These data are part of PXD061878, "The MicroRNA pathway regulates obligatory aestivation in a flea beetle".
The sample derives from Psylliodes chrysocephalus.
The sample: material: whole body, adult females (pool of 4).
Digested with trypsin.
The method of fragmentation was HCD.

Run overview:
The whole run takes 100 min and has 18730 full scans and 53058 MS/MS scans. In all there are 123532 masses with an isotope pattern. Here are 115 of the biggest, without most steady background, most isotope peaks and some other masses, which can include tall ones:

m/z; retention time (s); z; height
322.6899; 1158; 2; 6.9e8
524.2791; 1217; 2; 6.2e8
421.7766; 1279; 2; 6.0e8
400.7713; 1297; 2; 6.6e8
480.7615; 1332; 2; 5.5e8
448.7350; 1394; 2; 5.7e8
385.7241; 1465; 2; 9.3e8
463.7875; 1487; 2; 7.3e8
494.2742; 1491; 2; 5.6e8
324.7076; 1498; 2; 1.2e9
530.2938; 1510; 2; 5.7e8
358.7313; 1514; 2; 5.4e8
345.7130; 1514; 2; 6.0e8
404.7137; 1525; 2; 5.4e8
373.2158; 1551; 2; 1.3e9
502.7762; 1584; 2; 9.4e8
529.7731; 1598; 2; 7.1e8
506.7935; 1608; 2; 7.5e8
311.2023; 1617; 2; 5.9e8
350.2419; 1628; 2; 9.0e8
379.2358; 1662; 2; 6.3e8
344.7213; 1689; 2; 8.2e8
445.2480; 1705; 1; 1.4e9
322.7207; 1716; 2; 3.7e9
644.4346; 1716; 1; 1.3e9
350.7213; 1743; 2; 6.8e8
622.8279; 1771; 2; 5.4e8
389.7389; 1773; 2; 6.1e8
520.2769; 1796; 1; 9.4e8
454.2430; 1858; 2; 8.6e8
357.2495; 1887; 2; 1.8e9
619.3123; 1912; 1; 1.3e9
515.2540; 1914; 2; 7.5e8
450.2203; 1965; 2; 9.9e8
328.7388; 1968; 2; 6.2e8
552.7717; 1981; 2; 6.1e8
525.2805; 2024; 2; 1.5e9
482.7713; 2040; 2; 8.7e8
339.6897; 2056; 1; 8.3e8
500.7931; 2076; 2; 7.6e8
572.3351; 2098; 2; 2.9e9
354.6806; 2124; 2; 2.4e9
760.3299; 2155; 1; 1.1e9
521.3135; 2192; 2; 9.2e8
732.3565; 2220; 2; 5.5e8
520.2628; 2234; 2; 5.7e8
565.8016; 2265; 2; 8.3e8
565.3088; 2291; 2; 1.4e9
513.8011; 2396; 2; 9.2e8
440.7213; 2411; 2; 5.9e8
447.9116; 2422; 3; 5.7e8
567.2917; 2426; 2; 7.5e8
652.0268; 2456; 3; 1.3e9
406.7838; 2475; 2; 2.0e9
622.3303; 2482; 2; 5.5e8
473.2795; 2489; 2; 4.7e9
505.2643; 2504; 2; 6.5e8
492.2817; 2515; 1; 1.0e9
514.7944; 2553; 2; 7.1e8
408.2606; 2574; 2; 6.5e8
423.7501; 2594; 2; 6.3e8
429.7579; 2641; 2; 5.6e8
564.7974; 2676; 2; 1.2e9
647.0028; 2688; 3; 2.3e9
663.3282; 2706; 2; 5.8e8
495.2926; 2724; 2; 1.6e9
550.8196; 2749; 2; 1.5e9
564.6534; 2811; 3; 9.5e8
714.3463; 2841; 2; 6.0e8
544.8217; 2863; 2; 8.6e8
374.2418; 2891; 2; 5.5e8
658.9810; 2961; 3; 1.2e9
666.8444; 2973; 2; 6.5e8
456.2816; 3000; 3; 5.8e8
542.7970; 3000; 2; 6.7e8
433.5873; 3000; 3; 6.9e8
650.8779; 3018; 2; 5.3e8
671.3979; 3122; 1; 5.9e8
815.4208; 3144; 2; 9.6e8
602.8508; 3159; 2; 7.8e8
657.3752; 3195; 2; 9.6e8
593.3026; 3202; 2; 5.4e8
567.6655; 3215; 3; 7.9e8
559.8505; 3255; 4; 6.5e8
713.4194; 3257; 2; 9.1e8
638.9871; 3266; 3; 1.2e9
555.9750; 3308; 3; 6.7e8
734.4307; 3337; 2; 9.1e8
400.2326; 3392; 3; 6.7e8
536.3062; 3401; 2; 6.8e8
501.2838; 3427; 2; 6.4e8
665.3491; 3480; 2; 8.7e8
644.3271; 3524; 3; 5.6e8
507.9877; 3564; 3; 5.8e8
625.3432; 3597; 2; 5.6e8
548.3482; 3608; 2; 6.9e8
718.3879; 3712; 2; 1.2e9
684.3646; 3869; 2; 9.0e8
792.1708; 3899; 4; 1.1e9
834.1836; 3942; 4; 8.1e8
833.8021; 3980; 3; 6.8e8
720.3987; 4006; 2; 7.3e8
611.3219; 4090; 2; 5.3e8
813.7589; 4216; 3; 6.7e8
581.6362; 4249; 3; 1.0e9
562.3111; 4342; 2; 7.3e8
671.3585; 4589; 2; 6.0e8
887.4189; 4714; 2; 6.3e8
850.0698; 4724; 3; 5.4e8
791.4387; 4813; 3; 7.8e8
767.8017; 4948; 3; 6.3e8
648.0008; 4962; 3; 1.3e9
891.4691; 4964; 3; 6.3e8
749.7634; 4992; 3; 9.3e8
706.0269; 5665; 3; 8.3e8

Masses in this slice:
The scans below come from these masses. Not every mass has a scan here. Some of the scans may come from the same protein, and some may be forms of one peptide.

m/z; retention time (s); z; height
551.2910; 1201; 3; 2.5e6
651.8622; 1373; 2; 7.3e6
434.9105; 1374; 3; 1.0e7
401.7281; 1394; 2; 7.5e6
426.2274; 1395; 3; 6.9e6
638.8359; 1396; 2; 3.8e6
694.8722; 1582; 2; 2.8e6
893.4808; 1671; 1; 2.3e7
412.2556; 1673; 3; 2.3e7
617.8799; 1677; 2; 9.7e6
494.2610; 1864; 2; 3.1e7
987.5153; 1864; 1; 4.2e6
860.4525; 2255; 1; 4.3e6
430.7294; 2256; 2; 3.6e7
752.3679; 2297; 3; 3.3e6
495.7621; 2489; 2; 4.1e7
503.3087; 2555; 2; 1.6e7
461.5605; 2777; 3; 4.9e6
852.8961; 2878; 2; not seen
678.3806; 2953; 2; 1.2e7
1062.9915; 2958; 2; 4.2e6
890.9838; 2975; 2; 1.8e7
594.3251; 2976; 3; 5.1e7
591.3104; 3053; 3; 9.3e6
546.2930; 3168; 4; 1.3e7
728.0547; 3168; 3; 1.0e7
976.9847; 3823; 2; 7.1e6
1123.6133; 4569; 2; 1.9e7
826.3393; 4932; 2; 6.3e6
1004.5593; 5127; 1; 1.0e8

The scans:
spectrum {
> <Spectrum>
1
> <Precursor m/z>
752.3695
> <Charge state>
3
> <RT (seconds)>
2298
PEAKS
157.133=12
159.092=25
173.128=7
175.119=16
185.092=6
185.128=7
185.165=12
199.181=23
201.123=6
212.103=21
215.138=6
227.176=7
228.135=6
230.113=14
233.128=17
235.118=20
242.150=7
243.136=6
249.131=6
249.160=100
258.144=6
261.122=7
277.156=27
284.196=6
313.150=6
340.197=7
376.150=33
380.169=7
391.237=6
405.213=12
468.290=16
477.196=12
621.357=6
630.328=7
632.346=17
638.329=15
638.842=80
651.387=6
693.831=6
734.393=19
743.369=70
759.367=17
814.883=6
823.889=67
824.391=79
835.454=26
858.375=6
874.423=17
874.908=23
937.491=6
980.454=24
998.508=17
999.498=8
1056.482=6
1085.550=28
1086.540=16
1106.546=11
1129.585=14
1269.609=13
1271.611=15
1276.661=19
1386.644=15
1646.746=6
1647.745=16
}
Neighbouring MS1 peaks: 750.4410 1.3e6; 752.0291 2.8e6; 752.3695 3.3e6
Leading candidate: YLQTTPYDWSYTTTEQKK picked at isotope +2
How sure: 0.90
Peak labels: 159.092 = immonium W | 249.160 = a2 | 258.144 = y4-NH3++ | 277.156 = b2 | 376.150 = internal PYD | 405.213 = b3 | 477.196 = internal TPYD | 693.831 = y11++ | 734.393 = y6 | 814.883 = y13-H2O++ | 823.889 = y13++ | 824.391 = y13++ iso1 | 835.454 = y7 | 874.423 = y14++ | 980.454 = y16-NH3++ | 998.508 = y8 | 1085.550 = y9 | 1271.611 = y10 | 1386.644 = y11 | 1646.746 = y13 | 1647.745 = y13 iso1

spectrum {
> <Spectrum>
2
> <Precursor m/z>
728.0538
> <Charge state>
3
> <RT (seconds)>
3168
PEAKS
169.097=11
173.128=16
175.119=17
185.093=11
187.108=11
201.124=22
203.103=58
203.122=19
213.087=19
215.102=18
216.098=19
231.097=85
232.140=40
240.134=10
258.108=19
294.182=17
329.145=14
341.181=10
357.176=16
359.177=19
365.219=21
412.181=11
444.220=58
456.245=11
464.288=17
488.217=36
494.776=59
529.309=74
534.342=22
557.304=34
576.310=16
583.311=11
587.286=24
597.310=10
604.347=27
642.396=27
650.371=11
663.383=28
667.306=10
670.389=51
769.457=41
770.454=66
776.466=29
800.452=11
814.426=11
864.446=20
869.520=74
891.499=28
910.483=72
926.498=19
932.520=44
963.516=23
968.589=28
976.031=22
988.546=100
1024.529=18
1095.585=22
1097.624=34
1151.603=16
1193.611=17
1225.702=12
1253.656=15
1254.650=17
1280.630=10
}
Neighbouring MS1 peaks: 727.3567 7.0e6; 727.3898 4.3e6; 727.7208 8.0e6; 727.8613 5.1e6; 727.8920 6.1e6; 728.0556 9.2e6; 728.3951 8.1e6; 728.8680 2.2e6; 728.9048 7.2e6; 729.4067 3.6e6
Leading candidate: TEVSKDKLEYPDIEFLVR picked at isotope +1
How sure: 0.99
Peak labels: 175.119 = y1 | 203.103 = a2 | 213.087 = b2-H2O | 231.097 = b2 | 494.776 = y8++ | 534.342 = y4 | 576.310 = y9++ | 597.310 = b10++ | 663.383 = y5 | 776.466 = y6 | 891.499 = y7 | 926.498 = y15++ | 976.031 = y16++ | 988.546 = y8 | 1151.603 = y9 | 1193.611 = b10

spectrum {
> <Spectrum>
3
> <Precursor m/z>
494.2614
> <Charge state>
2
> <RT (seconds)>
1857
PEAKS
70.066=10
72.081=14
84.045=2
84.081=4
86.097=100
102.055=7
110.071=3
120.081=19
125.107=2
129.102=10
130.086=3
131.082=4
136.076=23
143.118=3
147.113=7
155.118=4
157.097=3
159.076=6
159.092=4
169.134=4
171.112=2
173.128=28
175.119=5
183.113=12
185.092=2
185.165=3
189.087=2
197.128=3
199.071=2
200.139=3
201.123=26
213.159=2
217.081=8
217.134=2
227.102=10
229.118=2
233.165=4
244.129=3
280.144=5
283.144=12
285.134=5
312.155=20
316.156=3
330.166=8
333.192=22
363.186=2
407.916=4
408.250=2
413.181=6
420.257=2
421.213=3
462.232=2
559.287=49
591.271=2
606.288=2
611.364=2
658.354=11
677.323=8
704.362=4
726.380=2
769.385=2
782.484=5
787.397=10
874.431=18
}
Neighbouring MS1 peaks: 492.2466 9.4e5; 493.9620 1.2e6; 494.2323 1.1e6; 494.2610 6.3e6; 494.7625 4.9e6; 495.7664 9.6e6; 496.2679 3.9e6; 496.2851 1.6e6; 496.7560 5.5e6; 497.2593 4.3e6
Leading candidate: LSEVPEWK
How sure: 0.99
Peak labels: 70.066 = immonium P | 72.081 = immonium V | 84.045 = immonium E-H2O | 84.081 = immonium K-NH3 | 86.097 = immonium L/I | 102.055 = immonium E | 129.102 = y1-H2O | 130.086 = y1-NH3 | 147.113 = y1 | 159.092 = immonium W | 169.134 = internal VP-CO | 173.128 = a2 | 183.113 = b2-H2O | 189.087 = internal SE-CO | 197.128 = internal VP | 199.071 = internal SE-H2O | 201.123 = b2 | 217.081 = internal SE | 227.102 = internal PE | 229.118 = internal EV | 280.144 = y4++ | 312.155 = b3-H2O | 330.166 = b3 | 333.192 = y2 | 413.181 = internal PEW | 462.232 = y3 | 559.287 = y4 | 658.354 = y5 | 769.385 = y6-H2O | 787.397 = y6 | 874.431 = y7

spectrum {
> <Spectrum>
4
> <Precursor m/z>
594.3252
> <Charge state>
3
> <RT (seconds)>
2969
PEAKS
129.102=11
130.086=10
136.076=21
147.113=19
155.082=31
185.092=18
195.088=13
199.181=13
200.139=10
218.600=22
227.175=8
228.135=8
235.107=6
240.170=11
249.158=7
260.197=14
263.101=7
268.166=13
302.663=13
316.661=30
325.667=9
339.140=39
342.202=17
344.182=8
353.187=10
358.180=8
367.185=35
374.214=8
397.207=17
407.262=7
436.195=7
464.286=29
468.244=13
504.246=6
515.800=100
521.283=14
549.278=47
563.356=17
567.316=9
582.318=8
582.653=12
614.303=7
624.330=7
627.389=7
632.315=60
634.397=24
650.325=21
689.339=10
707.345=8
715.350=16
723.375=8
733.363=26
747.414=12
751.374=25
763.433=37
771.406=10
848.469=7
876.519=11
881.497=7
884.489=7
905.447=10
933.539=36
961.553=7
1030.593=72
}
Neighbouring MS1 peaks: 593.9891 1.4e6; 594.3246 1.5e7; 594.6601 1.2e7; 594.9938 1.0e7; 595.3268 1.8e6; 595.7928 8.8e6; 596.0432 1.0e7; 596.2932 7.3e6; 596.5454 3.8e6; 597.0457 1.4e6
Leading candidate: HGSGPLTTPGIEAVGFIK
How sure: 0.99
Peak labels: 129.102 = y1-H2O | 130.086 = y1-NH3 | 147.113 = y1 | 155.082 = internal GP | 195.088 = b2 | 218.600 = b5++ | 228.135 = internal AVG | 260.197 = y2 | 268.166 = internal GPL | 316.661 = b7-H2O++ | 325.667 = b7++ | 339.140 = b4 | 367.185 = b8-H2O++ | 397.207 = internal PGIE | 407.262 = y3 | 436.195 = b5 | 464.286 = y4 | 468.244 = internal PGIEA | 515.800 = y10++ | 521.283 = a6 | 549.278 = b6 | 563.356 = y5 | 567.316 = internal PLTTPG | 632.315 = b7-H2O | 634.397 = y6 | 650.325 = b7 | 723.375 = a8 | 733.363 = b8-H2O | 751.374 = b8 | 763.433 = y7 | 876.519 = y8 | 905.447 = b10 | 933.539 = y9 | 1030.593 = y10

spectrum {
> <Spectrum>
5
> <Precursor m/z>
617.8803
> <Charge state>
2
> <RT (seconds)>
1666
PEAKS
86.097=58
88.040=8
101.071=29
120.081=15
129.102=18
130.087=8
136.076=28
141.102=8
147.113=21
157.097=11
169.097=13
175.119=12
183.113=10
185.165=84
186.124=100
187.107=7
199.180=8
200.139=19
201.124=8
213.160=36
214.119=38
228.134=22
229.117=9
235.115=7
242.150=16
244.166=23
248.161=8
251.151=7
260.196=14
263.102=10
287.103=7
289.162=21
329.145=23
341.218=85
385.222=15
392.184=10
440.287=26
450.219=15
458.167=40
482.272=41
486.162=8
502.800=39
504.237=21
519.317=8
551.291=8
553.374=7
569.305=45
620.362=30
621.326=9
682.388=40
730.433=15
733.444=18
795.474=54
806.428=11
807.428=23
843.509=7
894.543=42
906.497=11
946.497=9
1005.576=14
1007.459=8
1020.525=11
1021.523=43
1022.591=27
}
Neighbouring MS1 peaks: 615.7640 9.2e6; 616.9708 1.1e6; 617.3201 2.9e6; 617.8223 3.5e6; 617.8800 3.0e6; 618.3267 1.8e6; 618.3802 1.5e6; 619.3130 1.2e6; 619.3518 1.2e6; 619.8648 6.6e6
Leading candidate: VIQVLISPHTK
How sure: 0.99
Peak labels: 86.097 = immonium L/I | 101.071 = immonium Q | 129.102 = y1-H2O | 130.087 = y1-NH3 | 147.113 = y1 | 183.113 = internal IS-H2O | 185.165 = a2 | 200.139 = internal QV-CO | 201.124 = internal IS | 213.160 = b2 | 228.134 = internal QV | 242.150 = internal IQ | 248.161 = y2 | 341.218 = b3 | 385.222 = y3 | 440.287 = b4 | 482.272 = y4 | 502.800 = y9-H2O++ | 551.291 = y5-H2O | 553.374 = b5 | 569.305 = y5 | 682.388 = y6 | 795.474 = y7 | 894.543 = y8 | 1005.576 = y9-NH3 | 1022.591 = y9
Further peaks fit a co-eluting peptide: NVDVSVAVSTDK (2+, m/z 617.32): 214.119 = b2 | 329.145 = b3 | 450.219 = y4 | 806.428 = y8 | 1020.525 = y10

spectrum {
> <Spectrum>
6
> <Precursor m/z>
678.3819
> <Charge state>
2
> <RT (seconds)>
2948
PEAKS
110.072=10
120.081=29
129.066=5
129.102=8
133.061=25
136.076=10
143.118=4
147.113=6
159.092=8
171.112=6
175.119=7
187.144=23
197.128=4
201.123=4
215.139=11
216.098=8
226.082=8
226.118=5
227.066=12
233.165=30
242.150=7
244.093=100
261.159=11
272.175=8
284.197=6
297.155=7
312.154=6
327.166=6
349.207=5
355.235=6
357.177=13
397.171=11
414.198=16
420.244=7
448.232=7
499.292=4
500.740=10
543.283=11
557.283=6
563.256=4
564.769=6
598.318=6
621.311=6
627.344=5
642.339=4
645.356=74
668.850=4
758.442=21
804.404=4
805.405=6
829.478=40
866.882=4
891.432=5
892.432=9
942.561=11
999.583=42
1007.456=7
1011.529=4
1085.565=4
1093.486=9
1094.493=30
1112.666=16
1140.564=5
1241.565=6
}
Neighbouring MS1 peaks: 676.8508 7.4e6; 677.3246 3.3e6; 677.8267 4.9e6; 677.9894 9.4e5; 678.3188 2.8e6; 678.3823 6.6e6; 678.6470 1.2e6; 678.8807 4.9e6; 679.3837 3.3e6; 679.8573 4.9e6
Leading candidate: DQLGLALPQATTK
How sure: 0.99
Peak labels: 129.102 = y1-H2O | 143.118 = internal LG-CO | 147.113 = y1 | 171.112 = internal LG | 216.098 = a2 | 226.082 = b2-H2O | 226.118 = internal PQ | 227.066 = b2-NH3 | 242.150 = internal QL | 244.093 = b2 | 284.197 = internal LGL | 297.155 = internal PQA | 349.207 = y3 | 355.235 = internal LGLA | 357.177 = b3 | 397.171 = b4-NH3 | 414.198 = b4 | 420.244 = y4 | 598.318 = b6 | 627.344 = y6-H2O | 645.356 = y6 | 758.442 = y7 | 829.478 = y8 | 942.561 = y9 | 999.583 = y10 | 1112.666 = y11
Further peaks fit a co-eluting peptide: IFSDSGALDSWR (2+, m/z 677.32): 175.119 = y1 | 261.159 = b2 | 448.232 = y3 | 563.256 = y4 | 804.404 = y7 | 891.432 = y8 | 1093.486 = y10

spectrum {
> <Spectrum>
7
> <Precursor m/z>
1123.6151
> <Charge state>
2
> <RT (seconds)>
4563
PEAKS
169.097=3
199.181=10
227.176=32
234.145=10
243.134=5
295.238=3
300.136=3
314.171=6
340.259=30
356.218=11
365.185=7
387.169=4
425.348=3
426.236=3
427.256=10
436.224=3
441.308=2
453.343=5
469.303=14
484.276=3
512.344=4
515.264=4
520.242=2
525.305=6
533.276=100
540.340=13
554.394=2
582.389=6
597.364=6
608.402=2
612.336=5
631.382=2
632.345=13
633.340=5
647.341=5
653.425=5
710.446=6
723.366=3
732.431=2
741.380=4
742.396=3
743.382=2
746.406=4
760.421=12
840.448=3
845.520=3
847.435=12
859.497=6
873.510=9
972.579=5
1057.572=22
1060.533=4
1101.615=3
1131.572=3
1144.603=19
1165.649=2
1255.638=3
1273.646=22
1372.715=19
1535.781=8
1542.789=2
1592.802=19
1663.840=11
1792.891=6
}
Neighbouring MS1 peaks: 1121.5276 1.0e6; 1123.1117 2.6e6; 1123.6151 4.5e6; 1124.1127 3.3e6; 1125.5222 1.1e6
Leading candidate: ILLLEAGYVESPISQVPAMSK picked at isotope +1
How sure: 0.99
Peak labels: 169.097 = internal PA | 199.181 = a2 | 227.176 = b2 | 234.145 = y2 | 243.134 = internal LE | 300.136 = internal PAM | 314.171 = internal LEA | 340.259 = b3 | 356.218 = internal LLE | 365.185 = y3 | 387.169 = internal PAMS | 425.348 = a4 | 426.236 = internal PISQ | 427.256 = internal LLEA | 436.224 = y4 | 453.343 = b4 | 469.303 = internal LLLE | 515.264 = y5-H2O | 525.305 = internal PISQV | 533.276 = y5 | 554.394 = a5 | 582.389 = b5 | 632.345 = y6 | 653.425 = b6 | 710.446 = b7 | 742.396 = y7-H2O | 743.382 = y7-NH3 | 845.520 = a8 | 847.435 = y8 | 873.510 = b8 | 972.579 = b9 | 1057.572 = y10 | 1101.615 = b10 | 1144.603 = y11 | 1255.638 = y12-H2O | 1273.646 = y12 | 1372.715 = y13 | 1535.781 = y14 | 1592.802 = y15 | 1663.840 = y16 | 1792.891 = y17

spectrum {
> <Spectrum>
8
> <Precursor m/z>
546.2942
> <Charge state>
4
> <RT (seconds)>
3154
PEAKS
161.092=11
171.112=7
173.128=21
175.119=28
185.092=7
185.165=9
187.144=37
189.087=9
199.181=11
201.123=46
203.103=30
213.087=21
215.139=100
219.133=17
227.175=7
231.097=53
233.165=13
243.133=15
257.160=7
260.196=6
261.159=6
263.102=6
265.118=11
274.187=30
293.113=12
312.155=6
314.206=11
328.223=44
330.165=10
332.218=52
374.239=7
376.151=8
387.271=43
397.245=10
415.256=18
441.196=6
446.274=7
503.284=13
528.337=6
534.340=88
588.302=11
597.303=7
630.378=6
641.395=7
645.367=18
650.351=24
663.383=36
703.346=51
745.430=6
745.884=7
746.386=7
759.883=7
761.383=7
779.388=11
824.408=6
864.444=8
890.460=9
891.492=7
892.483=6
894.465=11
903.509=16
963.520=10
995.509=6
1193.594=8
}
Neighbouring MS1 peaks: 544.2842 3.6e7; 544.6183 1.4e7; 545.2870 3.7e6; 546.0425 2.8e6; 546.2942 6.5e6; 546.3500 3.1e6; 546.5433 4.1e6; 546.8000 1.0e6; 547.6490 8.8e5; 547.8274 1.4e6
Leading candidate: TEVSKDKLEYPDIEFLVR picked at isotope +1
How sure: 0.99
Peak labels: 175.119 = y1 | 203.103 = a2 | 213.087 = b2-H2O | 215.139 = internal LE-CO | 231.097 = b2 | 233.165 = internal FL-CO | 243.133 = internal LE | 257.160 = y2-NH3 | 261.159 = internal FL | 265.118 = internal EY-CO | 274.187 = y2 | 293.113 = internal EY | 312.155 = b3-H2O | 330.165 = b3 | 376.151 = internal YPD | 387.271 = y3 | 503.284 = internal IEFL | 534.340 = y4 | 588.302 = b10-H2O++ | 597.303 = b10++ | 645.367 = y5-H2O | 663.383 = y5 | 703.346 = b12++ | 759.883 = b13++ | 824.408 = b14++ | 891.492 = y7 | 995.509 = b17-NH3++ | 1193.594 = b10

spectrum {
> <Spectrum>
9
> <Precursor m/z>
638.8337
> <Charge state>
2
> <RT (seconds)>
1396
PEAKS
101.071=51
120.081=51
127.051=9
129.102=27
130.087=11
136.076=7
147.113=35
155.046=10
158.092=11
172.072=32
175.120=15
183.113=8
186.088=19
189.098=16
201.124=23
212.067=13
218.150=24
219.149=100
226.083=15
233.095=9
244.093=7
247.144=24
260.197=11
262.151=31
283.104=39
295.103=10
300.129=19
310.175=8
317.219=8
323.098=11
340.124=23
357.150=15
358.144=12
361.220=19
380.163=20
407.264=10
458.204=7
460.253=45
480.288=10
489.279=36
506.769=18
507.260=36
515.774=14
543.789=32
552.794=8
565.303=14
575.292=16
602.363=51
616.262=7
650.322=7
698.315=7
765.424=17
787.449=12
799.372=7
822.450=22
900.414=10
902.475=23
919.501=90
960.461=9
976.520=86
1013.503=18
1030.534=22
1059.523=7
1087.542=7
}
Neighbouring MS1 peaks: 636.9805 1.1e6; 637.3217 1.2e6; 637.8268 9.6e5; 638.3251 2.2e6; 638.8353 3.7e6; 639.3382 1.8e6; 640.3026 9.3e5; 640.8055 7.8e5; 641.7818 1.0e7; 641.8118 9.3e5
Leading candidate: FVQDGHLYVAK
How sure: 0.90
Peak labels: 101.071 = immonium Q | 120.081 = immonium F | 129.102 = y1-H2O | 130.087 = y1-NH3 | 136.076 = immonium Y | 147.113 = y1 | 201.124 = y2-NH3 | 218.150 = y2 | 219.149 = a2 | 247.144 = b2 | 317.219 = y3 | 480.288 = y4 | 506.769 = y9-H2O++ | 507.260 = y9-NH3++ | 515.774 = y9++ | 565.303 = y10++ | 787.449 = y7 | 902.475 = y8 | 960.461 = b8 | 1013.503 = y9-NH3 | 1030.534 = y9 | 1059.523 = b9
Further peaks fit a co-eluting peptide: GNQGPGYIQVSR (2+, m/z 638.33): 172.072 = b2 | 175.120 = y1 | 262.151 = y2 | 300.129 = b3 | 357.150 = b4 | 361.220 = y3 | 489.279 = y4 | 602.363 = y5 | 765.424 = y6 | 822.450 = y7 | 919.501 = y8 | 976.520 = y9

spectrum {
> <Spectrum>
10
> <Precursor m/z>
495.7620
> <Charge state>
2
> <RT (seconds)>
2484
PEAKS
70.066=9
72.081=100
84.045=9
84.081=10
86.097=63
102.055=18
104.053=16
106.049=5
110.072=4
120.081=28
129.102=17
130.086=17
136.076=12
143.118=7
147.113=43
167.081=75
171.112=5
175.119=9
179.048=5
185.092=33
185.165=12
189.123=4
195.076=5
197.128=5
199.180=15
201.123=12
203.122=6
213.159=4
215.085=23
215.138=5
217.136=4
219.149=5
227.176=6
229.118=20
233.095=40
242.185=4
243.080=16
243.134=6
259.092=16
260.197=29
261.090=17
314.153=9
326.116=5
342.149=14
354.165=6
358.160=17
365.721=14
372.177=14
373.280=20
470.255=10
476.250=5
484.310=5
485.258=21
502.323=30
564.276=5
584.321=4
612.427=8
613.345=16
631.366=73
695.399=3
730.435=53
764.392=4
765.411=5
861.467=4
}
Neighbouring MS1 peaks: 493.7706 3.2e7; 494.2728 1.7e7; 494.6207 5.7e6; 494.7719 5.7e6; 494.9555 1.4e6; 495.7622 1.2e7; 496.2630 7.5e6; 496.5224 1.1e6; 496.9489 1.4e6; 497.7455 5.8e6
Leading candidate: EMVEELLK
How sure: 0.99
Peak labels: 72.081 = immonium V | 84.045 = immonium E-H2O | 84.081 = immonium K-NH3 | 86.097 = immonium L/I | 102.055 = a1 | 104.053 = immonium M | 129.102 = y1-H2O | 130.086 = y1-NH3 | 147.113 = y1 | 199.180 = internal LL-CO | 201.123 = internal VE-CO | 215.138 = internal EL-CO | 227.176 = internal LL | 229.118 = internal VE | 233.095 = a2 | 242.185 = y2-H2O | 243.080 = b2-H2O | 243.134 = internal EL | 259.092 = internal EE | 260.197 = y2 | 261.090 = b2 | 342.149 = b3-H2O | 354.165 = internal EEL-H2O | 358.160 = internal VEE | 365.721 = y6++ | 372.177 = internal EEL | 373.280 = y3 | 484.310 = y4-H2O | 485.258 = internal EELL | 502.323 = y4 | 631.366 = y5 | 730.435 = y6 | 861.467 = y7

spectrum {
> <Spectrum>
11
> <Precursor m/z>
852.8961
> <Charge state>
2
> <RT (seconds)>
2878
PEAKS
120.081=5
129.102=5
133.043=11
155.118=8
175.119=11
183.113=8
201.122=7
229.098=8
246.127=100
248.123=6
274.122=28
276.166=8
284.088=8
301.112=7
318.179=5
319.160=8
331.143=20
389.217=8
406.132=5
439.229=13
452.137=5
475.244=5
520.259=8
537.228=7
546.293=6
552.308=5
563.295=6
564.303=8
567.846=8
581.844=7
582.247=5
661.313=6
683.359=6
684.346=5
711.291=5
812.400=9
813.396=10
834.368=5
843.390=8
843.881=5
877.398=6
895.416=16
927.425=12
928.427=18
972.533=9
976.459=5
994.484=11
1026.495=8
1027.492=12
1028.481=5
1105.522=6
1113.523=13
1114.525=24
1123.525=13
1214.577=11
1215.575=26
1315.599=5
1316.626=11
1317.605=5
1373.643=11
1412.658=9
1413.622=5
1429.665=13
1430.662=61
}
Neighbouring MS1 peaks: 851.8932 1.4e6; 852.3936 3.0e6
Leading candidate: C(+57.02)LGGTTSVDEMLYTR picked at isotope +2
How sure: 0.99
Peak labels: 133.043 = a1 | 175.119 = y1 | 246.127 = a2 | 274.122 = b2 | 276.166 = y2 | 331.143 = b3 | 439.229 = y3 | 552.308 = y4 | 683.359 = y5 | 812.400 = y6 | 813.396 = y6 iso1 | 843.390 = precursor-NH3++ | 927.425 = y7 | 928.427 = y7 iso1 | 1026.495 = y8 | 1027.492 = y8 iso1 | 1113.523 = y9 | 1114.525 = y9 iso1 | 1214.577 = y10 | 1215.575 = y10 iso1 | 1429.665 = y13 | 1430.662 = y13 iso1

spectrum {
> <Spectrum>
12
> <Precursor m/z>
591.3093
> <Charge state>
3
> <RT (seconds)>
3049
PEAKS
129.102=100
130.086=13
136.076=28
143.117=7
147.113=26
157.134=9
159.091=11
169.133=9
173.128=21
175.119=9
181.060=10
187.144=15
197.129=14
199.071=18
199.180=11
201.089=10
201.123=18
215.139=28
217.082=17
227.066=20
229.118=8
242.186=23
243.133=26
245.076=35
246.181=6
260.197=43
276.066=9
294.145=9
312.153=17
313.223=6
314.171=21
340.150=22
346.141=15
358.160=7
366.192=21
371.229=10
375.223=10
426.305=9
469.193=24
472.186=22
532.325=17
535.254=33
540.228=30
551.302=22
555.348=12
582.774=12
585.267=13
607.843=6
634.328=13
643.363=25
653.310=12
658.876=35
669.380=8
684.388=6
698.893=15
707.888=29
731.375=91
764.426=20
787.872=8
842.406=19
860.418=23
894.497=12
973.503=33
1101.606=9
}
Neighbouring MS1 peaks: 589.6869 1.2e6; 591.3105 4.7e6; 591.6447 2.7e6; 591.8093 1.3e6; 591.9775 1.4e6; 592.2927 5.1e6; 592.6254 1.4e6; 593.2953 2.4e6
Leading candidate: EDLEALKIEPVC(+57.02)N(+0.98)LK
How sure: 0.99
Peak labels: 129.102 = y1-H2O | 130.086 = y1-NH3 | 147.113 = y1 | 169.133 = internal PV-CO | 197.129 = internal PV | 201.089 = internal EA | 201.123 = internal DL-CO | 215.139 = internal LE-CO | 217.082 = a2 | 227.066 = b2-H2O | 229.118 = internal DL | 242.186 = y2-H2O | 243.133 = internal LE | 245.076 = b2 | 260.197 = y2 | 276.066 = internal C(+57.02)N(+0.98) | 313.223 = internal ALK | 314.171 = internal LEA | 340.150 = b3-H2O | 358.160 = b3 | 366.192 = y6++ | 371.229 = internal KIE | 375.223 = y3 | 426.305 = internal ALKI | 469.193 = b4-H2O | 472.186 = internal PVC(+57.02)N(+0.98) | 535.254 = y4 | 540.228 = b5-H2O | 551.302 = y9++ | 585.267 = internal PVC(+57.02)N(+0.98)L | 607.843 = y10++ | 634.328 = y5 | 643.363 = y11++ | 653.310 = b6-H2O | 707.888 = y12++ | 731.375 = y6 | 764.426 = y13++ | 842.406 = y7-H2O | 860.418 = y7 | 894.497 = b8-H2O | 973.503 = y8 | 1101.606 = y9

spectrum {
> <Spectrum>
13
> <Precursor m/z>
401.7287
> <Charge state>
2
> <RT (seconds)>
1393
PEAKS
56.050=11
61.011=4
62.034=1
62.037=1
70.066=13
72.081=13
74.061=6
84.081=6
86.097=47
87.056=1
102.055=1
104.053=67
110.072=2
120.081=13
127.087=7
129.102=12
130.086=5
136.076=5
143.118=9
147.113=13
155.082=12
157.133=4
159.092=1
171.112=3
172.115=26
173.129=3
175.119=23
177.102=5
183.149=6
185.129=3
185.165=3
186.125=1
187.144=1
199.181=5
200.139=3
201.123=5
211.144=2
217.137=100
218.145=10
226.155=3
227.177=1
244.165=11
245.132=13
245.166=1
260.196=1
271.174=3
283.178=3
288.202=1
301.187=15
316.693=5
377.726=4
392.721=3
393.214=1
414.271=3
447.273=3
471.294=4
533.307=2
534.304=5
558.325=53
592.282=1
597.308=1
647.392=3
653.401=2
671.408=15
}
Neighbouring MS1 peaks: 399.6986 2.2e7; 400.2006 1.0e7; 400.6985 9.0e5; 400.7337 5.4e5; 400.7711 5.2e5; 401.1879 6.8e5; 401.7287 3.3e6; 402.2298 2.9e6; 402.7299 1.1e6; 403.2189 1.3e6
Leading candidate: MLSGIGPK
How sure: 0.99
Peak labels: 70.066 = immonium P | 84.081 = immonium K-NH3 | 86.097 = immonium L/I | 104.053 = immonium M | 127.087 = internal GP-CO | 129.102 = y1-H2O | 130.086 = y1-NH3 | 143.118 = internal GI-CO | 147.113 = y1 | 155.082 = internal GP | 171.112 = internal GI | 173.129 = internal LS-CO | 201.123 = internal LS | 217.137 = a2 | 226.155 = y2-H2O | 244.165 = y2 | 245.132 = b2 | 283.178 = y3-H2O | 301.187 = y3 | 392.721 = precursor-H2O++ | 393.214 = precursor-NH3++ | 414.271 = y4 | 471.294 = y5 | 558.325 = y6 | 653.401 = y7-H2O | 671.408 = y7

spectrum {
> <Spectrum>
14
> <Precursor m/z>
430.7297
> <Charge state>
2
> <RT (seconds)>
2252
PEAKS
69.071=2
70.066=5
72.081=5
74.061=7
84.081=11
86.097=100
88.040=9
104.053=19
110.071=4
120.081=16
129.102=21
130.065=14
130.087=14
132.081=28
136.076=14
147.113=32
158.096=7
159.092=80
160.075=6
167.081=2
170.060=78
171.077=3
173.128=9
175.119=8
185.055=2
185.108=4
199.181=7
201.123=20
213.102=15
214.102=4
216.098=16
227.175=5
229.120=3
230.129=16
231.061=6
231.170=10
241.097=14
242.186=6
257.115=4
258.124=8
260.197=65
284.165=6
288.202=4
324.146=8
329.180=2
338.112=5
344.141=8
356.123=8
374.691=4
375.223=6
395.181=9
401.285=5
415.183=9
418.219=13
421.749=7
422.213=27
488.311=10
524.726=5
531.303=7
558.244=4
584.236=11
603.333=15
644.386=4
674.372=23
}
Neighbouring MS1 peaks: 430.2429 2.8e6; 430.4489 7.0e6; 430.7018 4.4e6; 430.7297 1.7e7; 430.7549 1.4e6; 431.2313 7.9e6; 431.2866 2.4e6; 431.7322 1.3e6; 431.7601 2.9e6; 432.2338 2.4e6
Leading candidate: WADLDLK
How sure: 0.99
Peak labels: 84.081 = immonium K-NH3 | 86.097 = immonium L/I | 88.040 = immonium D | 129.102 = y1-H2O | 130.087 = y1-NH3 | 147.113 = y1 | 159.092 = immonium W | 201.123 = internal DL-CO | 229.120 = internal DL | 230.129 = a2 | 242.186 = y2-H2O | 258.124 = b2 | 260.197 = y2 | 375.223 = y3 | 415.183 = internal ADLD | 422.213 = precursor-NH3++ | 488.311 = y4 | 603.333 = y5 | 674.372 = y6

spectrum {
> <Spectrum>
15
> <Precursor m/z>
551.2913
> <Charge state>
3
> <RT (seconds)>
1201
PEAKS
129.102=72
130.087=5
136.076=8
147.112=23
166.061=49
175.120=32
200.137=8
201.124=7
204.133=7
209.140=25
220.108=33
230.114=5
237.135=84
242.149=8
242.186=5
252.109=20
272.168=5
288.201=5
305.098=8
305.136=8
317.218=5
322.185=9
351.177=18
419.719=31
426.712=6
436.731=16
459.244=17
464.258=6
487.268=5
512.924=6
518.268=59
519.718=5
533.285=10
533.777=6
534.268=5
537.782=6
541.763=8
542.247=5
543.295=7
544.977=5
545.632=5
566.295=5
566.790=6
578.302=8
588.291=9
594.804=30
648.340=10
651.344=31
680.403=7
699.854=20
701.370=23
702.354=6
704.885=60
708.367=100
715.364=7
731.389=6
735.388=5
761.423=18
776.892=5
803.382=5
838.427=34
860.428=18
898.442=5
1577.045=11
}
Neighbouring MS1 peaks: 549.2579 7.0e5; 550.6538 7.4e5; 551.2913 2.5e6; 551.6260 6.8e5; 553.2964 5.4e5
Leading candidate: VHNLGGHVHLEHFR
How sure: 0.99
Peak labels: 175.120 = y1 | 209.140 = a2 | 237.135 = b2 | 252.109 = internal HN | 322.185 = y2 | 351.177 = b3 | 419.719 = y6++ | 459.244 = y3 | 464.258 = b4 | 518.268 = y13+++ | 537.782 = y8++ | 566.295 = y9++ | 578.302 = b6 | 588.291 = y4 | 594.804 = y10++ | 651.344 = y11++ | 699.854 = y12-NH3++ | 701.370 = y5 | 708.367 = y12++ | 715.364 = b7 | 776.892 = y13++ | 838.427 = y6

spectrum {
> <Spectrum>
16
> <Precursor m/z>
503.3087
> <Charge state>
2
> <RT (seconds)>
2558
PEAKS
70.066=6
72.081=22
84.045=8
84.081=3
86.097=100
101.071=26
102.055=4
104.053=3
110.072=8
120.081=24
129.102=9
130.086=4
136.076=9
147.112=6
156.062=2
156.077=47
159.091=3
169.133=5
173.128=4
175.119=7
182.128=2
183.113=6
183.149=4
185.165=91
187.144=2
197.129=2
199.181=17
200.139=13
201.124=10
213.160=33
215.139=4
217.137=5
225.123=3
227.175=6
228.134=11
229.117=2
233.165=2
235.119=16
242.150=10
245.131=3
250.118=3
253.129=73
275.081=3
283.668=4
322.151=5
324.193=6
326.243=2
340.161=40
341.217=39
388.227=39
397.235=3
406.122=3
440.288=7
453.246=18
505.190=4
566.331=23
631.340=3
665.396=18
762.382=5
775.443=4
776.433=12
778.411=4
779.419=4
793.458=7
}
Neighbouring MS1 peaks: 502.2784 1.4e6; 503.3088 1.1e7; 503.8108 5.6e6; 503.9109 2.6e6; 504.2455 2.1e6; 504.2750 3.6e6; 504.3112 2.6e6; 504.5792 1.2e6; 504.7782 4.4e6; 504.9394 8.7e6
Against scan 5, the neutral mass is about 229.14 Da lighter. Shared peaks include scan 5's b2, b3 and b4. Moved by the same mass: that scan's y3 to 156.077 (y1 here), y4 to 253.129 (y2 here), y5 to 340.161 (y3 here), y6 to 453.246 (y4 here), y7 to 566.331 (y5 here).
Leading candidate: VIQVLISPH
How sure: 0.99
Peak labels: 70.066 = immonium P | 72.081 = immonium V | 84.045 = immonium Q-NH3 | 86.097 = immonium L/I | 101.071 = immonium Q | 110.072 = immonium H | 156.077 = y1 | 173.128 = internal IS-CO | 183.113 = internal IS-H2O | 185.165 = a2 | 199.181 = internal LI-CO | 200.139 = internal QV-CO | 201.124 = internal IS | 213.160 = b2 | 227.175 = internal LI | 228.134 = internal QV | 235.119 = y2-H2O | 242.150 = internal IQ | 253.129 = y2 | 283.668 = y5++ | 322.151 = y3-H2O | 324.193 = b3-NH3 | 326.243 = internal VLI | 340.161 = y3 | 341.217 = b3 | 388.227 = y7-H2O++ | 397.235 = y7++ | 440.288 = b4 | 453.246 = y4 | 566.331 = y5 | 665.396 = y6 | 775.443 = y7-H2O | 776.433 = y7-NH3 | 793.458 = y7

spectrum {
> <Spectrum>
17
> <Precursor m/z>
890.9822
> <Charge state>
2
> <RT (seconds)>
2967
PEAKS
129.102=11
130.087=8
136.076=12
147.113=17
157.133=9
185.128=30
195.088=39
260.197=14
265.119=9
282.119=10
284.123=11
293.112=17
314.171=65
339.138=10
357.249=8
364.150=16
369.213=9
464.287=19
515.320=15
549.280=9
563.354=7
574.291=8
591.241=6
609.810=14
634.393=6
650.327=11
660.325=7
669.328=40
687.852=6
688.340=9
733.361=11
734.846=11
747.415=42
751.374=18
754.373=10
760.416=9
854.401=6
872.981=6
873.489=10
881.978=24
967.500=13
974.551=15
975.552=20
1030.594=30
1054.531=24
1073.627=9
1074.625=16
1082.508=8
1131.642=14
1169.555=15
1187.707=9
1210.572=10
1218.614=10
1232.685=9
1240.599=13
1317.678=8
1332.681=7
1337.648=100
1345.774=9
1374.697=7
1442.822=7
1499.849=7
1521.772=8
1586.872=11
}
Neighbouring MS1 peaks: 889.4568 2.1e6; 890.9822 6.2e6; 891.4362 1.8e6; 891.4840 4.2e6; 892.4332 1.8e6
The same neutral mass as scan 4, in a different charge state and at about the same time. The peaks in common include that scan's b7, b8, y1, y2, y4, y5, y6 and y10.
Leading candidate: HGSGPLTTPGIEAVGFIK
How sure: 0.99
Peak labels: 129.102 = y1-H2O | 130.087 = y1-NH3 | 147.113 = y1 | 195.088 = b2 | 260.197 = y2 | 282.119 = b3 | 314.171 = internal IEA | 339.138 = b4 | 369.213 = internal GPLT | 464.287 = y4 | 549.280 = b6 | 563.354 = y5 | 574.291 = b12++ | 609.810 = b13++ | 634.393 = y6 | 650.327 = b7 | 687.852 = b15++ | 733.361 = b8-H2O | 751.374 = b8 | 881.978 = precursor-H2O++ | 1030.594 = y10 | 1131.642 = y11 | 1218.614 = b13 | 1232.685 = y12 | 1317.678 = b14 | 1345.774 = y13 | 1374.697 = b15 | 1442.822 = y14 | 1499.849 = y15 | 1521.772 = b16 | 1586.872 = y16

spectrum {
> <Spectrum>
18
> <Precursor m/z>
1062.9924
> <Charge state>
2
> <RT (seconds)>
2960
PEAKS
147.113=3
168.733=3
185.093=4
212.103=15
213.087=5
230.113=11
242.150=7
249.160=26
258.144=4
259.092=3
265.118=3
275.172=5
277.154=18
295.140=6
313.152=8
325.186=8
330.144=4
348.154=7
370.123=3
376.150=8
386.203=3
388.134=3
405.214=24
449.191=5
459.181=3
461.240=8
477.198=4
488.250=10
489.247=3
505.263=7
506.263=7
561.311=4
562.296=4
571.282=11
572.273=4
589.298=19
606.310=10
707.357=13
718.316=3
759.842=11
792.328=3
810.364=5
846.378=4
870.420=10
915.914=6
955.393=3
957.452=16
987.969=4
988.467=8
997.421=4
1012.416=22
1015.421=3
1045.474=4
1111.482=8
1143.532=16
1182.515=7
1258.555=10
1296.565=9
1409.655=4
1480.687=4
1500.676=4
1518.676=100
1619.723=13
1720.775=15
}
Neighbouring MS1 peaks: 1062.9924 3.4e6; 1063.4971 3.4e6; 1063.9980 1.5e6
Leading candidate: YLQTTPYDWSYTTTEQK
How sure: 0.99
Peak labels: 147.113 = y1 | 212.103 = internal QT-H2O | 230.113 = internal QT | 242.150 = internal LQ | 249.160 = a2 | 258.144 = y2-NH3 | 265.118 = internal YT | 275.172 = y2 | 277.154 = b2 | 376.150 = internal PYD | 386.203 = y3-H2O | 405.214 = b3 | 477.198 = internal TPYD | 488.250 = b4-H2O | 505.263 = y4 | 506.263 = b4 | 572.273 = y9++ | 589.298 = b5-H2O | 606.310 = y5 | 707.357 = y6 | 759.842 = y12++ | 810.364 = y13++ | 870.420 = y7 | 915.914 = y15-H2O++ | 957.452 = y8 | 1143.532 = y9 | 1258.555 = y10 | 1500.676 = y12-H2O | 1518.676 = y12 | 1619.723 = y13 | 1720.775 = y14

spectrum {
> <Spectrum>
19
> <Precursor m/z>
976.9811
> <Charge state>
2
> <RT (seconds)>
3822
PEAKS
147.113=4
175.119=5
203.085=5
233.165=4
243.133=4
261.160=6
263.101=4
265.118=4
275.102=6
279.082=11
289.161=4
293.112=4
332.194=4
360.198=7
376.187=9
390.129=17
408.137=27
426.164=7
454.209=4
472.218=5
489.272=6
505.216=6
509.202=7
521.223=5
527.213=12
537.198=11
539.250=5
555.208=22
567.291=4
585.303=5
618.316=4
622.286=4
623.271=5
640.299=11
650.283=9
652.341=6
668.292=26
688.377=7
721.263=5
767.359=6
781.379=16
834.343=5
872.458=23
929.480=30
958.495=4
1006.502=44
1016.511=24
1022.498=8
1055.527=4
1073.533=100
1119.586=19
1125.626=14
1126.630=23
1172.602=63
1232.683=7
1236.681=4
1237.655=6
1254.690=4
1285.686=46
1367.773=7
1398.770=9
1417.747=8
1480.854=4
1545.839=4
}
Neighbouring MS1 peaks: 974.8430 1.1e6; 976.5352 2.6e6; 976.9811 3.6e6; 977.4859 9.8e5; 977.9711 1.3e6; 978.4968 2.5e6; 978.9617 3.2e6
Leading candidate: EYDFIIVGSGPSGSALANR
How sure: 0.90
Peak labels: 175.119 = y1 | 233.165 = internal FI-CO | 261.160 = internal FI | 263.101 = internal DF | 265.118 = a2 | 275.102 = b2-H2O | 289.161 = y2 | 293.112 = b2 | 360.198 = y3 | 376.187 = internal DFI | 390.129 = b3-H2O | 408.137 = b3 | 426.164 = internal YDF | 489.272 = internal DFII | 527.213 = a4 | 537.198 = b4-H2O | 539.250 = internal YDFI | 555.208 = b4 | 640.299 = a5 | 650.283 = b5-H2O | 668.292 = b5 | 688.377 = y7 | 781.379 = b6 | 872.458 = y9 | 929.480 = y10 | 1016.511 = y11 | 1055.527 = y12-H2O | 1073.533 = y12 | 1172.602 = y13 | 1285.686 = y14 | 1398.770 = y15 | 1545.839 = y16

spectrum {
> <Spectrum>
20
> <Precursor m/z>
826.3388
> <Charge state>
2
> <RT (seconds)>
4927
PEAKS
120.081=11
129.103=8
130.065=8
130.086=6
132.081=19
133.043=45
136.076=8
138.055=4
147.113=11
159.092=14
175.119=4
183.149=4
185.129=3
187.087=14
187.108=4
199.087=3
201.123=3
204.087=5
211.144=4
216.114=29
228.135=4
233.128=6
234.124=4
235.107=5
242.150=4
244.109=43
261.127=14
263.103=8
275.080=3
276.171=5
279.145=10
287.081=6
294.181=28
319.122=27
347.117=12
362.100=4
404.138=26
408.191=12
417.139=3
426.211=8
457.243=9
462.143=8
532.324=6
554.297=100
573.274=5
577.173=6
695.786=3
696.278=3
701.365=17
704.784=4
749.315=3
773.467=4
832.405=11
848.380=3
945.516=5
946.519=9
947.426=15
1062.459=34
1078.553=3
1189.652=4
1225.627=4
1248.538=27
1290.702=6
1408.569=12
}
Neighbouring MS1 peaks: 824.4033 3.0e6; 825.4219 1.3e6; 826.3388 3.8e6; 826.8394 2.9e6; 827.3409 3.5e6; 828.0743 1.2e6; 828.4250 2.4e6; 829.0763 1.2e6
Leading candidate: GWC(+57.02)WDDMFPYFK
How sure: 0.99
Peak labels: 120.081 = immonium F | 129.103 = y1-H2O | 130.086 = y1-NH3 | 133.043 = immonium C(cam) | 136.076 = immonium Y | 147.113 = y1 | 159.092 = immonium W | 216.114 = a2 | 244.109 = b2 | 276.171 = y2-H2O | 294.181 = y2 | 319.122 = internal WC(+57.02)-CO | 347.117 = internal WC(+57.02) | 362.100 = internal DDM | 404.138 = b3 | 408.191 = y6-NH3++ | 417.139 = internal WDD | 457.243 = y3 | 462.143 = internal C(+57.02)WD | 554.297 = y4 | 577.173 = internal C(+57.02)WDD | 695.786 = y10-H2O++ | 696.278 = y10-NH3++ | 701.365 = y5 | 704.784 = y10++ | 832.405 = y6 | 947.426 = y7 | 1062.459 = y8 | 1248.538 = y9 | 1408.569 = y10

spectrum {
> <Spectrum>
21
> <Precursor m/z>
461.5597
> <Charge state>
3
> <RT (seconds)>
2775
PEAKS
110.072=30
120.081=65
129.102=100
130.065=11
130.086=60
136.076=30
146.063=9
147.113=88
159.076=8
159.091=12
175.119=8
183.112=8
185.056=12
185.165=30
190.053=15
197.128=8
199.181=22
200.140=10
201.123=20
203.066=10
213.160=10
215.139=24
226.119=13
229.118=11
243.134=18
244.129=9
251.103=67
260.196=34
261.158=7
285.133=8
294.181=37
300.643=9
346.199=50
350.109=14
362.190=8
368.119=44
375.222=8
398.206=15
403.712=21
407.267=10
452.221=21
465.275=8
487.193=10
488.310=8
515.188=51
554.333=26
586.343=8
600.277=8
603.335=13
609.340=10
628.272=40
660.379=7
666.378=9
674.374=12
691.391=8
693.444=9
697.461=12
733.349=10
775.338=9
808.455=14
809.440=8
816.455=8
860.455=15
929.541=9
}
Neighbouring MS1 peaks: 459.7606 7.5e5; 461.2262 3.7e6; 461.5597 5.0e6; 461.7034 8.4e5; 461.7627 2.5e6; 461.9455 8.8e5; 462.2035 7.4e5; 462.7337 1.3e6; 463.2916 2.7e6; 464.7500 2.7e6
Leading candidate: DYDKWADLDLK picked at isotope +1
How sure: 0.99
Peak labels: 129.102 = y1-H2O | 130.086 = y1-NH3 | 136.076 = immonium Y | 147.113 = y1 | 159.091 = immonium W | 251.103 = a2 | 260.196 = y2 | 375.222 = y3 | 488.310 = y4 | 603.335 = y5 | 674.374 = y6 | 860.455 = y7

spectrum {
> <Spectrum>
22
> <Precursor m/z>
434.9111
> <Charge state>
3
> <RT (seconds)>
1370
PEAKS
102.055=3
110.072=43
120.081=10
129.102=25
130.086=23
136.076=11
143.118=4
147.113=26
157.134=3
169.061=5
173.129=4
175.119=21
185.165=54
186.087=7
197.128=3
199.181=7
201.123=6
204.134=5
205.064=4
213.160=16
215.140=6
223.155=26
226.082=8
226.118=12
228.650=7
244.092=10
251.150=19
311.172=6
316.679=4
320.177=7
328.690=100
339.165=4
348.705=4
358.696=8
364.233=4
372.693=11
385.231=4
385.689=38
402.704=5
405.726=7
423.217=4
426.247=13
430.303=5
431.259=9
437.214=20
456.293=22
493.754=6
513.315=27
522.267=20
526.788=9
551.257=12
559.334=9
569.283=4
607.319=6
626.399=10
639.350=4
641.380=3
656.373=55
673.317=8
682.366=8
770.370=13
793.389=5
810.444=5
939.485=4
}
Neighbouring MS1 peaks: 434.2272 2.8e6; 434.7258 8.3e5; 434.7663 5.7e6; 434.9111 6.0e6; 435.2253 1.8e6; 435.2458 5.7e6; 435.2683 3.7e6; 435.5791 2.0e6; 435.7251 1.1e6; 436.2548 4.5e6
Leading candidate: HILEGGHELGIK
How sure: 0.99
Peak labels: 102.055 = immonium E | 110.072 = immonium H | 129.102 = y1-H2O | 130.086 = y1-NH3 | 147.113 = y1 | 223.155 = a2 | 226.082 = internal EGG-H2O | 244.092 = internal EGG | 251.150 = b2 | 348.705 = y6++ | 364.233 = b3 | 372.693 = b7++ | 405.726 = y8++ | 430.303 = y4 | 437.214 = b8++ | 493.754 = b9++ | 522.267 = b10++ | 526.788 = y10++ | 607.319 = b6 | 810.444 = y8 | 939.485 = y9

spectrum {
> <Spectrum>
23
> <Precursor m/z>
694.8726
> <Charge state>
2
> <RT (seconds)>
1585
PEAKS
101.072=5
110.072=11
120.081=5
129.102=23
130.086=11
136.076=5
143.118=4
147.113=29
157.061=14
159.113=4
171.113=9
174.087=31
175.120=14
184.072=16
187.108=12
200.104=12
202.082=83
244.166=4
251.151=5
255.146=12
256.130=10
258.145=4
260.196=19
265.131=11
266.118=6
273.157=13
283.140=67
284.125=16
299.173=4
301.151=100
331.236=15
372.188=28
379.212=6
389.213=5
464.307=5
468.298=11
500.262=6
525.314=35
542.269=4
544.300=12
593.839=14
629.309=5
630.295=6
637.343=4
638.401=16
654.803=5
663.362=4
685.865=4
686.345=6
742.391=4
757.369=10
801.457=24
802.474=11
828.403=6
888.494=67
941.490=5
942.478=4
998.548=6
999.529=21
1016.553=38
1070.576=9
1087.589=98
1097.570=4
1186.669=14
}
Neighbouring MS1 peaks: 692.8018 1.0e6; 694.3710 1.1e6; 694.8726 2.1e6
Leading candidate: NSVAQSYLGHAIK picked at isotope +1
How sure: 0.99
Peak labels: 101.072 = immonium Q | 110.072 = immonium H | 129.102 = y1-H2O | 130.086 = y1-NH3 | 136.076 = immonium Y | 143.118 = internal VA-CO | 147.113 = y1 | 159.113 = internal SV-CO | 171.113 = internal VA | 174.087 = a2 | 184.072 = b2-H2O | 187.108 = internal SV | 200.104 = internal AQ | 202.082 = b2 | 258.145 = internal SVA | 260.196 = y2 | 273.157 = a3 | 283.140 = b3-H2O | 284.125 = b3-NH3 | 299.173 = internal VAQ | 301.151 = b3 | 331.236 = y3 | 372.188 = b4 | 468.298 = y4 | 500.262 = y9-NH3++ | 525.314 = y5 | 544.300 = y10++ | 593.839 = y11++ | 637.343 = y12++ | 638.401 = y6 | 801.457 = y7 | 888.494 = y8 | 998.548 = y9-H2O | 999.529 = y9-NH3 | 1016.553 = y9 | 1087.589 = y10 | 1186.669 = y11

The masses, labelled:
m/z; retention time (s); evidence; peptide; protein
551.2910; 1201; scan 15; VHNLGGHVHLEHFR; Glucose-methanol-choline oxidoreductase N-terminal domain-containing protein (A0A9P0GFY0)
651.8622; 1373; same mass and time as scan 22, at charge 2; HILEGGHELGIK; Glucose-methanol-choline oxidoreductase N-terminal domain-containing protein (A0A9P0GFY0)
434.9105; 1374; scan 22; HILEGGHELGIK; Glucose-methanol-choline oxidoreductase N-terminal domain-containing protein (A0A9P0GFY0)
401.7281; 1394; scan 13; MLSGIGPK; Glucose-methanol-choline oxidoreductase N-terminal domain-containing protein (A0A9P0GFY0)
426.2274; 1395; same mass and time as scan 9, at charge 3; FVQDGHLYVAK; Glucose-methanol-choline oxidoreductase N-terminal domain-containing protein (A0A9P0GFY0)
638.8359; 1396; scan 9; FVQDGHLYVAK; Glucose-methanol-choline oxidoreductase N-terminal domain-containing protein (A0A9P0GFY0)
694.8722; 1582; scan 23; NSVAQSYLGHAIK picked at isotope +1; Glucose-methanol-choline oxidoreductase N-terminal domain-containing protein (A0A9P0GFY0)
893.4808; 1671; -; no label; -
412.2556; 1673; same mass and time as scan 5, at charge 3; VIQVLISPHTK; Glucose-methanol-choline oxidoreductase N-terminal domain-containing protein (A0A9P0GFY0)
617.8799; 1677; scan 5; VIQVLISPHTK; Glucose-methanol-choline oxidoreductase N-terminal domain-containing protein (A0A9P0GFY0)
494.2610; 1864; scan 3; LSEVPEWK; Glucose-methanol-choline oxidoreductase N-terminal domain-containing protein (A0A9P0GFY0)
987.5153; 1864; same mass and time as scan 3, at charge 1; LSEVPEWK; Glucose-methanol-choline oxidoreductase N-terminal domain-containing protein (A0A9P0GFY0)
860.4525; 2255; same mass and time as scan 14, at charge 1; WADLDLK; Glucose-methanol-choline oxidoreductase N-terminal domain-containing protein (A0A9P0GFY0)
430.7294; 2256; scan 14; WADLDLK; Glucose-methanol-choline oxidoreductase N-terminal domain-containing protein (A0A9P0GFY0)
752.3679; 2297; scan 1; YLQTTPYDWSYTTTEQKK picked at isotope +2; Glucose-methanol-choline oxidoreductase N-terminal domain-containing protein (A0A9P0GFY0)
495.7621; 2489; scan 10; EMVEELLK; Glucose-methanol-choline oxidoreductase N-terminal domain-containing protein (A0A9P0GFY0)
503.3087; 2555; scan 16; VIQVLISPH; Glucose-methanol-choline oxidoreductase N-terminal domain-containing protein (A0A9P0GFY0)
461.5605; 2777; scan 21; DYDKWADLDLK picked at isotope +1; Glucose-methanol-choline oxidoreductase N-terminal domain-containing protein (A0A9P0GFY0)
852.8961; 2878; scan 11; C(+57.02)LGGTTSVDEMLYTR picked at isotope +2; Glucose-methanol-choline oxidoreductase N-terminal domain-containing protein (A0A9P0GFY0)
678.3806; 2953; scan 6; DQLGLALPQATTK; Glucose-methanol-choline oxidoreductase N-terminal domain-containing protein (A0A9P0GFY0)
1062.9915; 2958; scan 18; YLQTTPYDWSYTTTEQK; Glucose-methanol-choline oxidoreductase N-terminal domain-containing protein (A0A9P0GFY0)
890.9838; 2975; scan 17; HGSGPLTTPGIEAVGFIK; Glucose-methanol-choline oxidoreductase N-terminal domain-containing protein (A0A9P0GFY0)
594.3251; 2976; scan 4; HGSGPLTTPGIEAVGFIK; Glucose-methanol-choline oxidoreductase N-terminal domain-containing protein (A0A9P0GFY0)
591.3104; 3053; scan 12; EDLEALKIEPVC(+57.02)N(+0.98)LK; Glucose-methanol-choline oxidoreductase N-terminal domain-containing protein (A0A9P0GFY0)
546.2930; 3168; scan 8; TEVSKDKLEYPDIEFLVR picked at isotope +1; Glucose-methanol-choline oxidoreductase N-terminal domain-containing protein (A0A9P0GFY0)
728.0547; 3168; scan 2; TEVSKDKLEYPDIEFLVR picked at isotope +1; Glucose-methanol-choline oxidoreductase N-terminal domain-containing protein (A0A9P0GFY0)
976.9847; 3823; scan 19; EYDFIIVGSGPSGSALANR; Glucose-methanol-choline oxidoreductase N-terminal domain-containing protein (A0A9P0GFY0)
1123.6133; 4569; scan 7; ILLLEAGYVESPISQVPAMSK picked at isotope +1; Glucose-methanol-choline oxidoreductase N-terminal domain-containing protein (A0A9P0GFY0)
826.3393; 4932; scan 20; GWC(+57.02)WDDMFPYFK; Glucose-methanol-choline oxidoreductase N-terminal domain-containing protein (A0A9P0GFY0)
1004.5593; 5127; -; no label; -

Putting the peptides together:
- Scans 1, 2, 3, 4, 5, 6, 7, 8, 9, 10, 11, 12, 13, 14, 15, 16, 17, 18, 19, 20, 21, 22 and 23: 21 peptides of Glucose-methanol-choline oxidoreductase N-terminal domain-containing protein (PSYICH_LOCUS8790, A0A9P0GFY0). These scans cover residues 61-126, 143-157, 162-184, 198-211, 219-230, 238-250, 255-267, 279-289, 296-306, 325-347 and 376-419 of its 612 residues.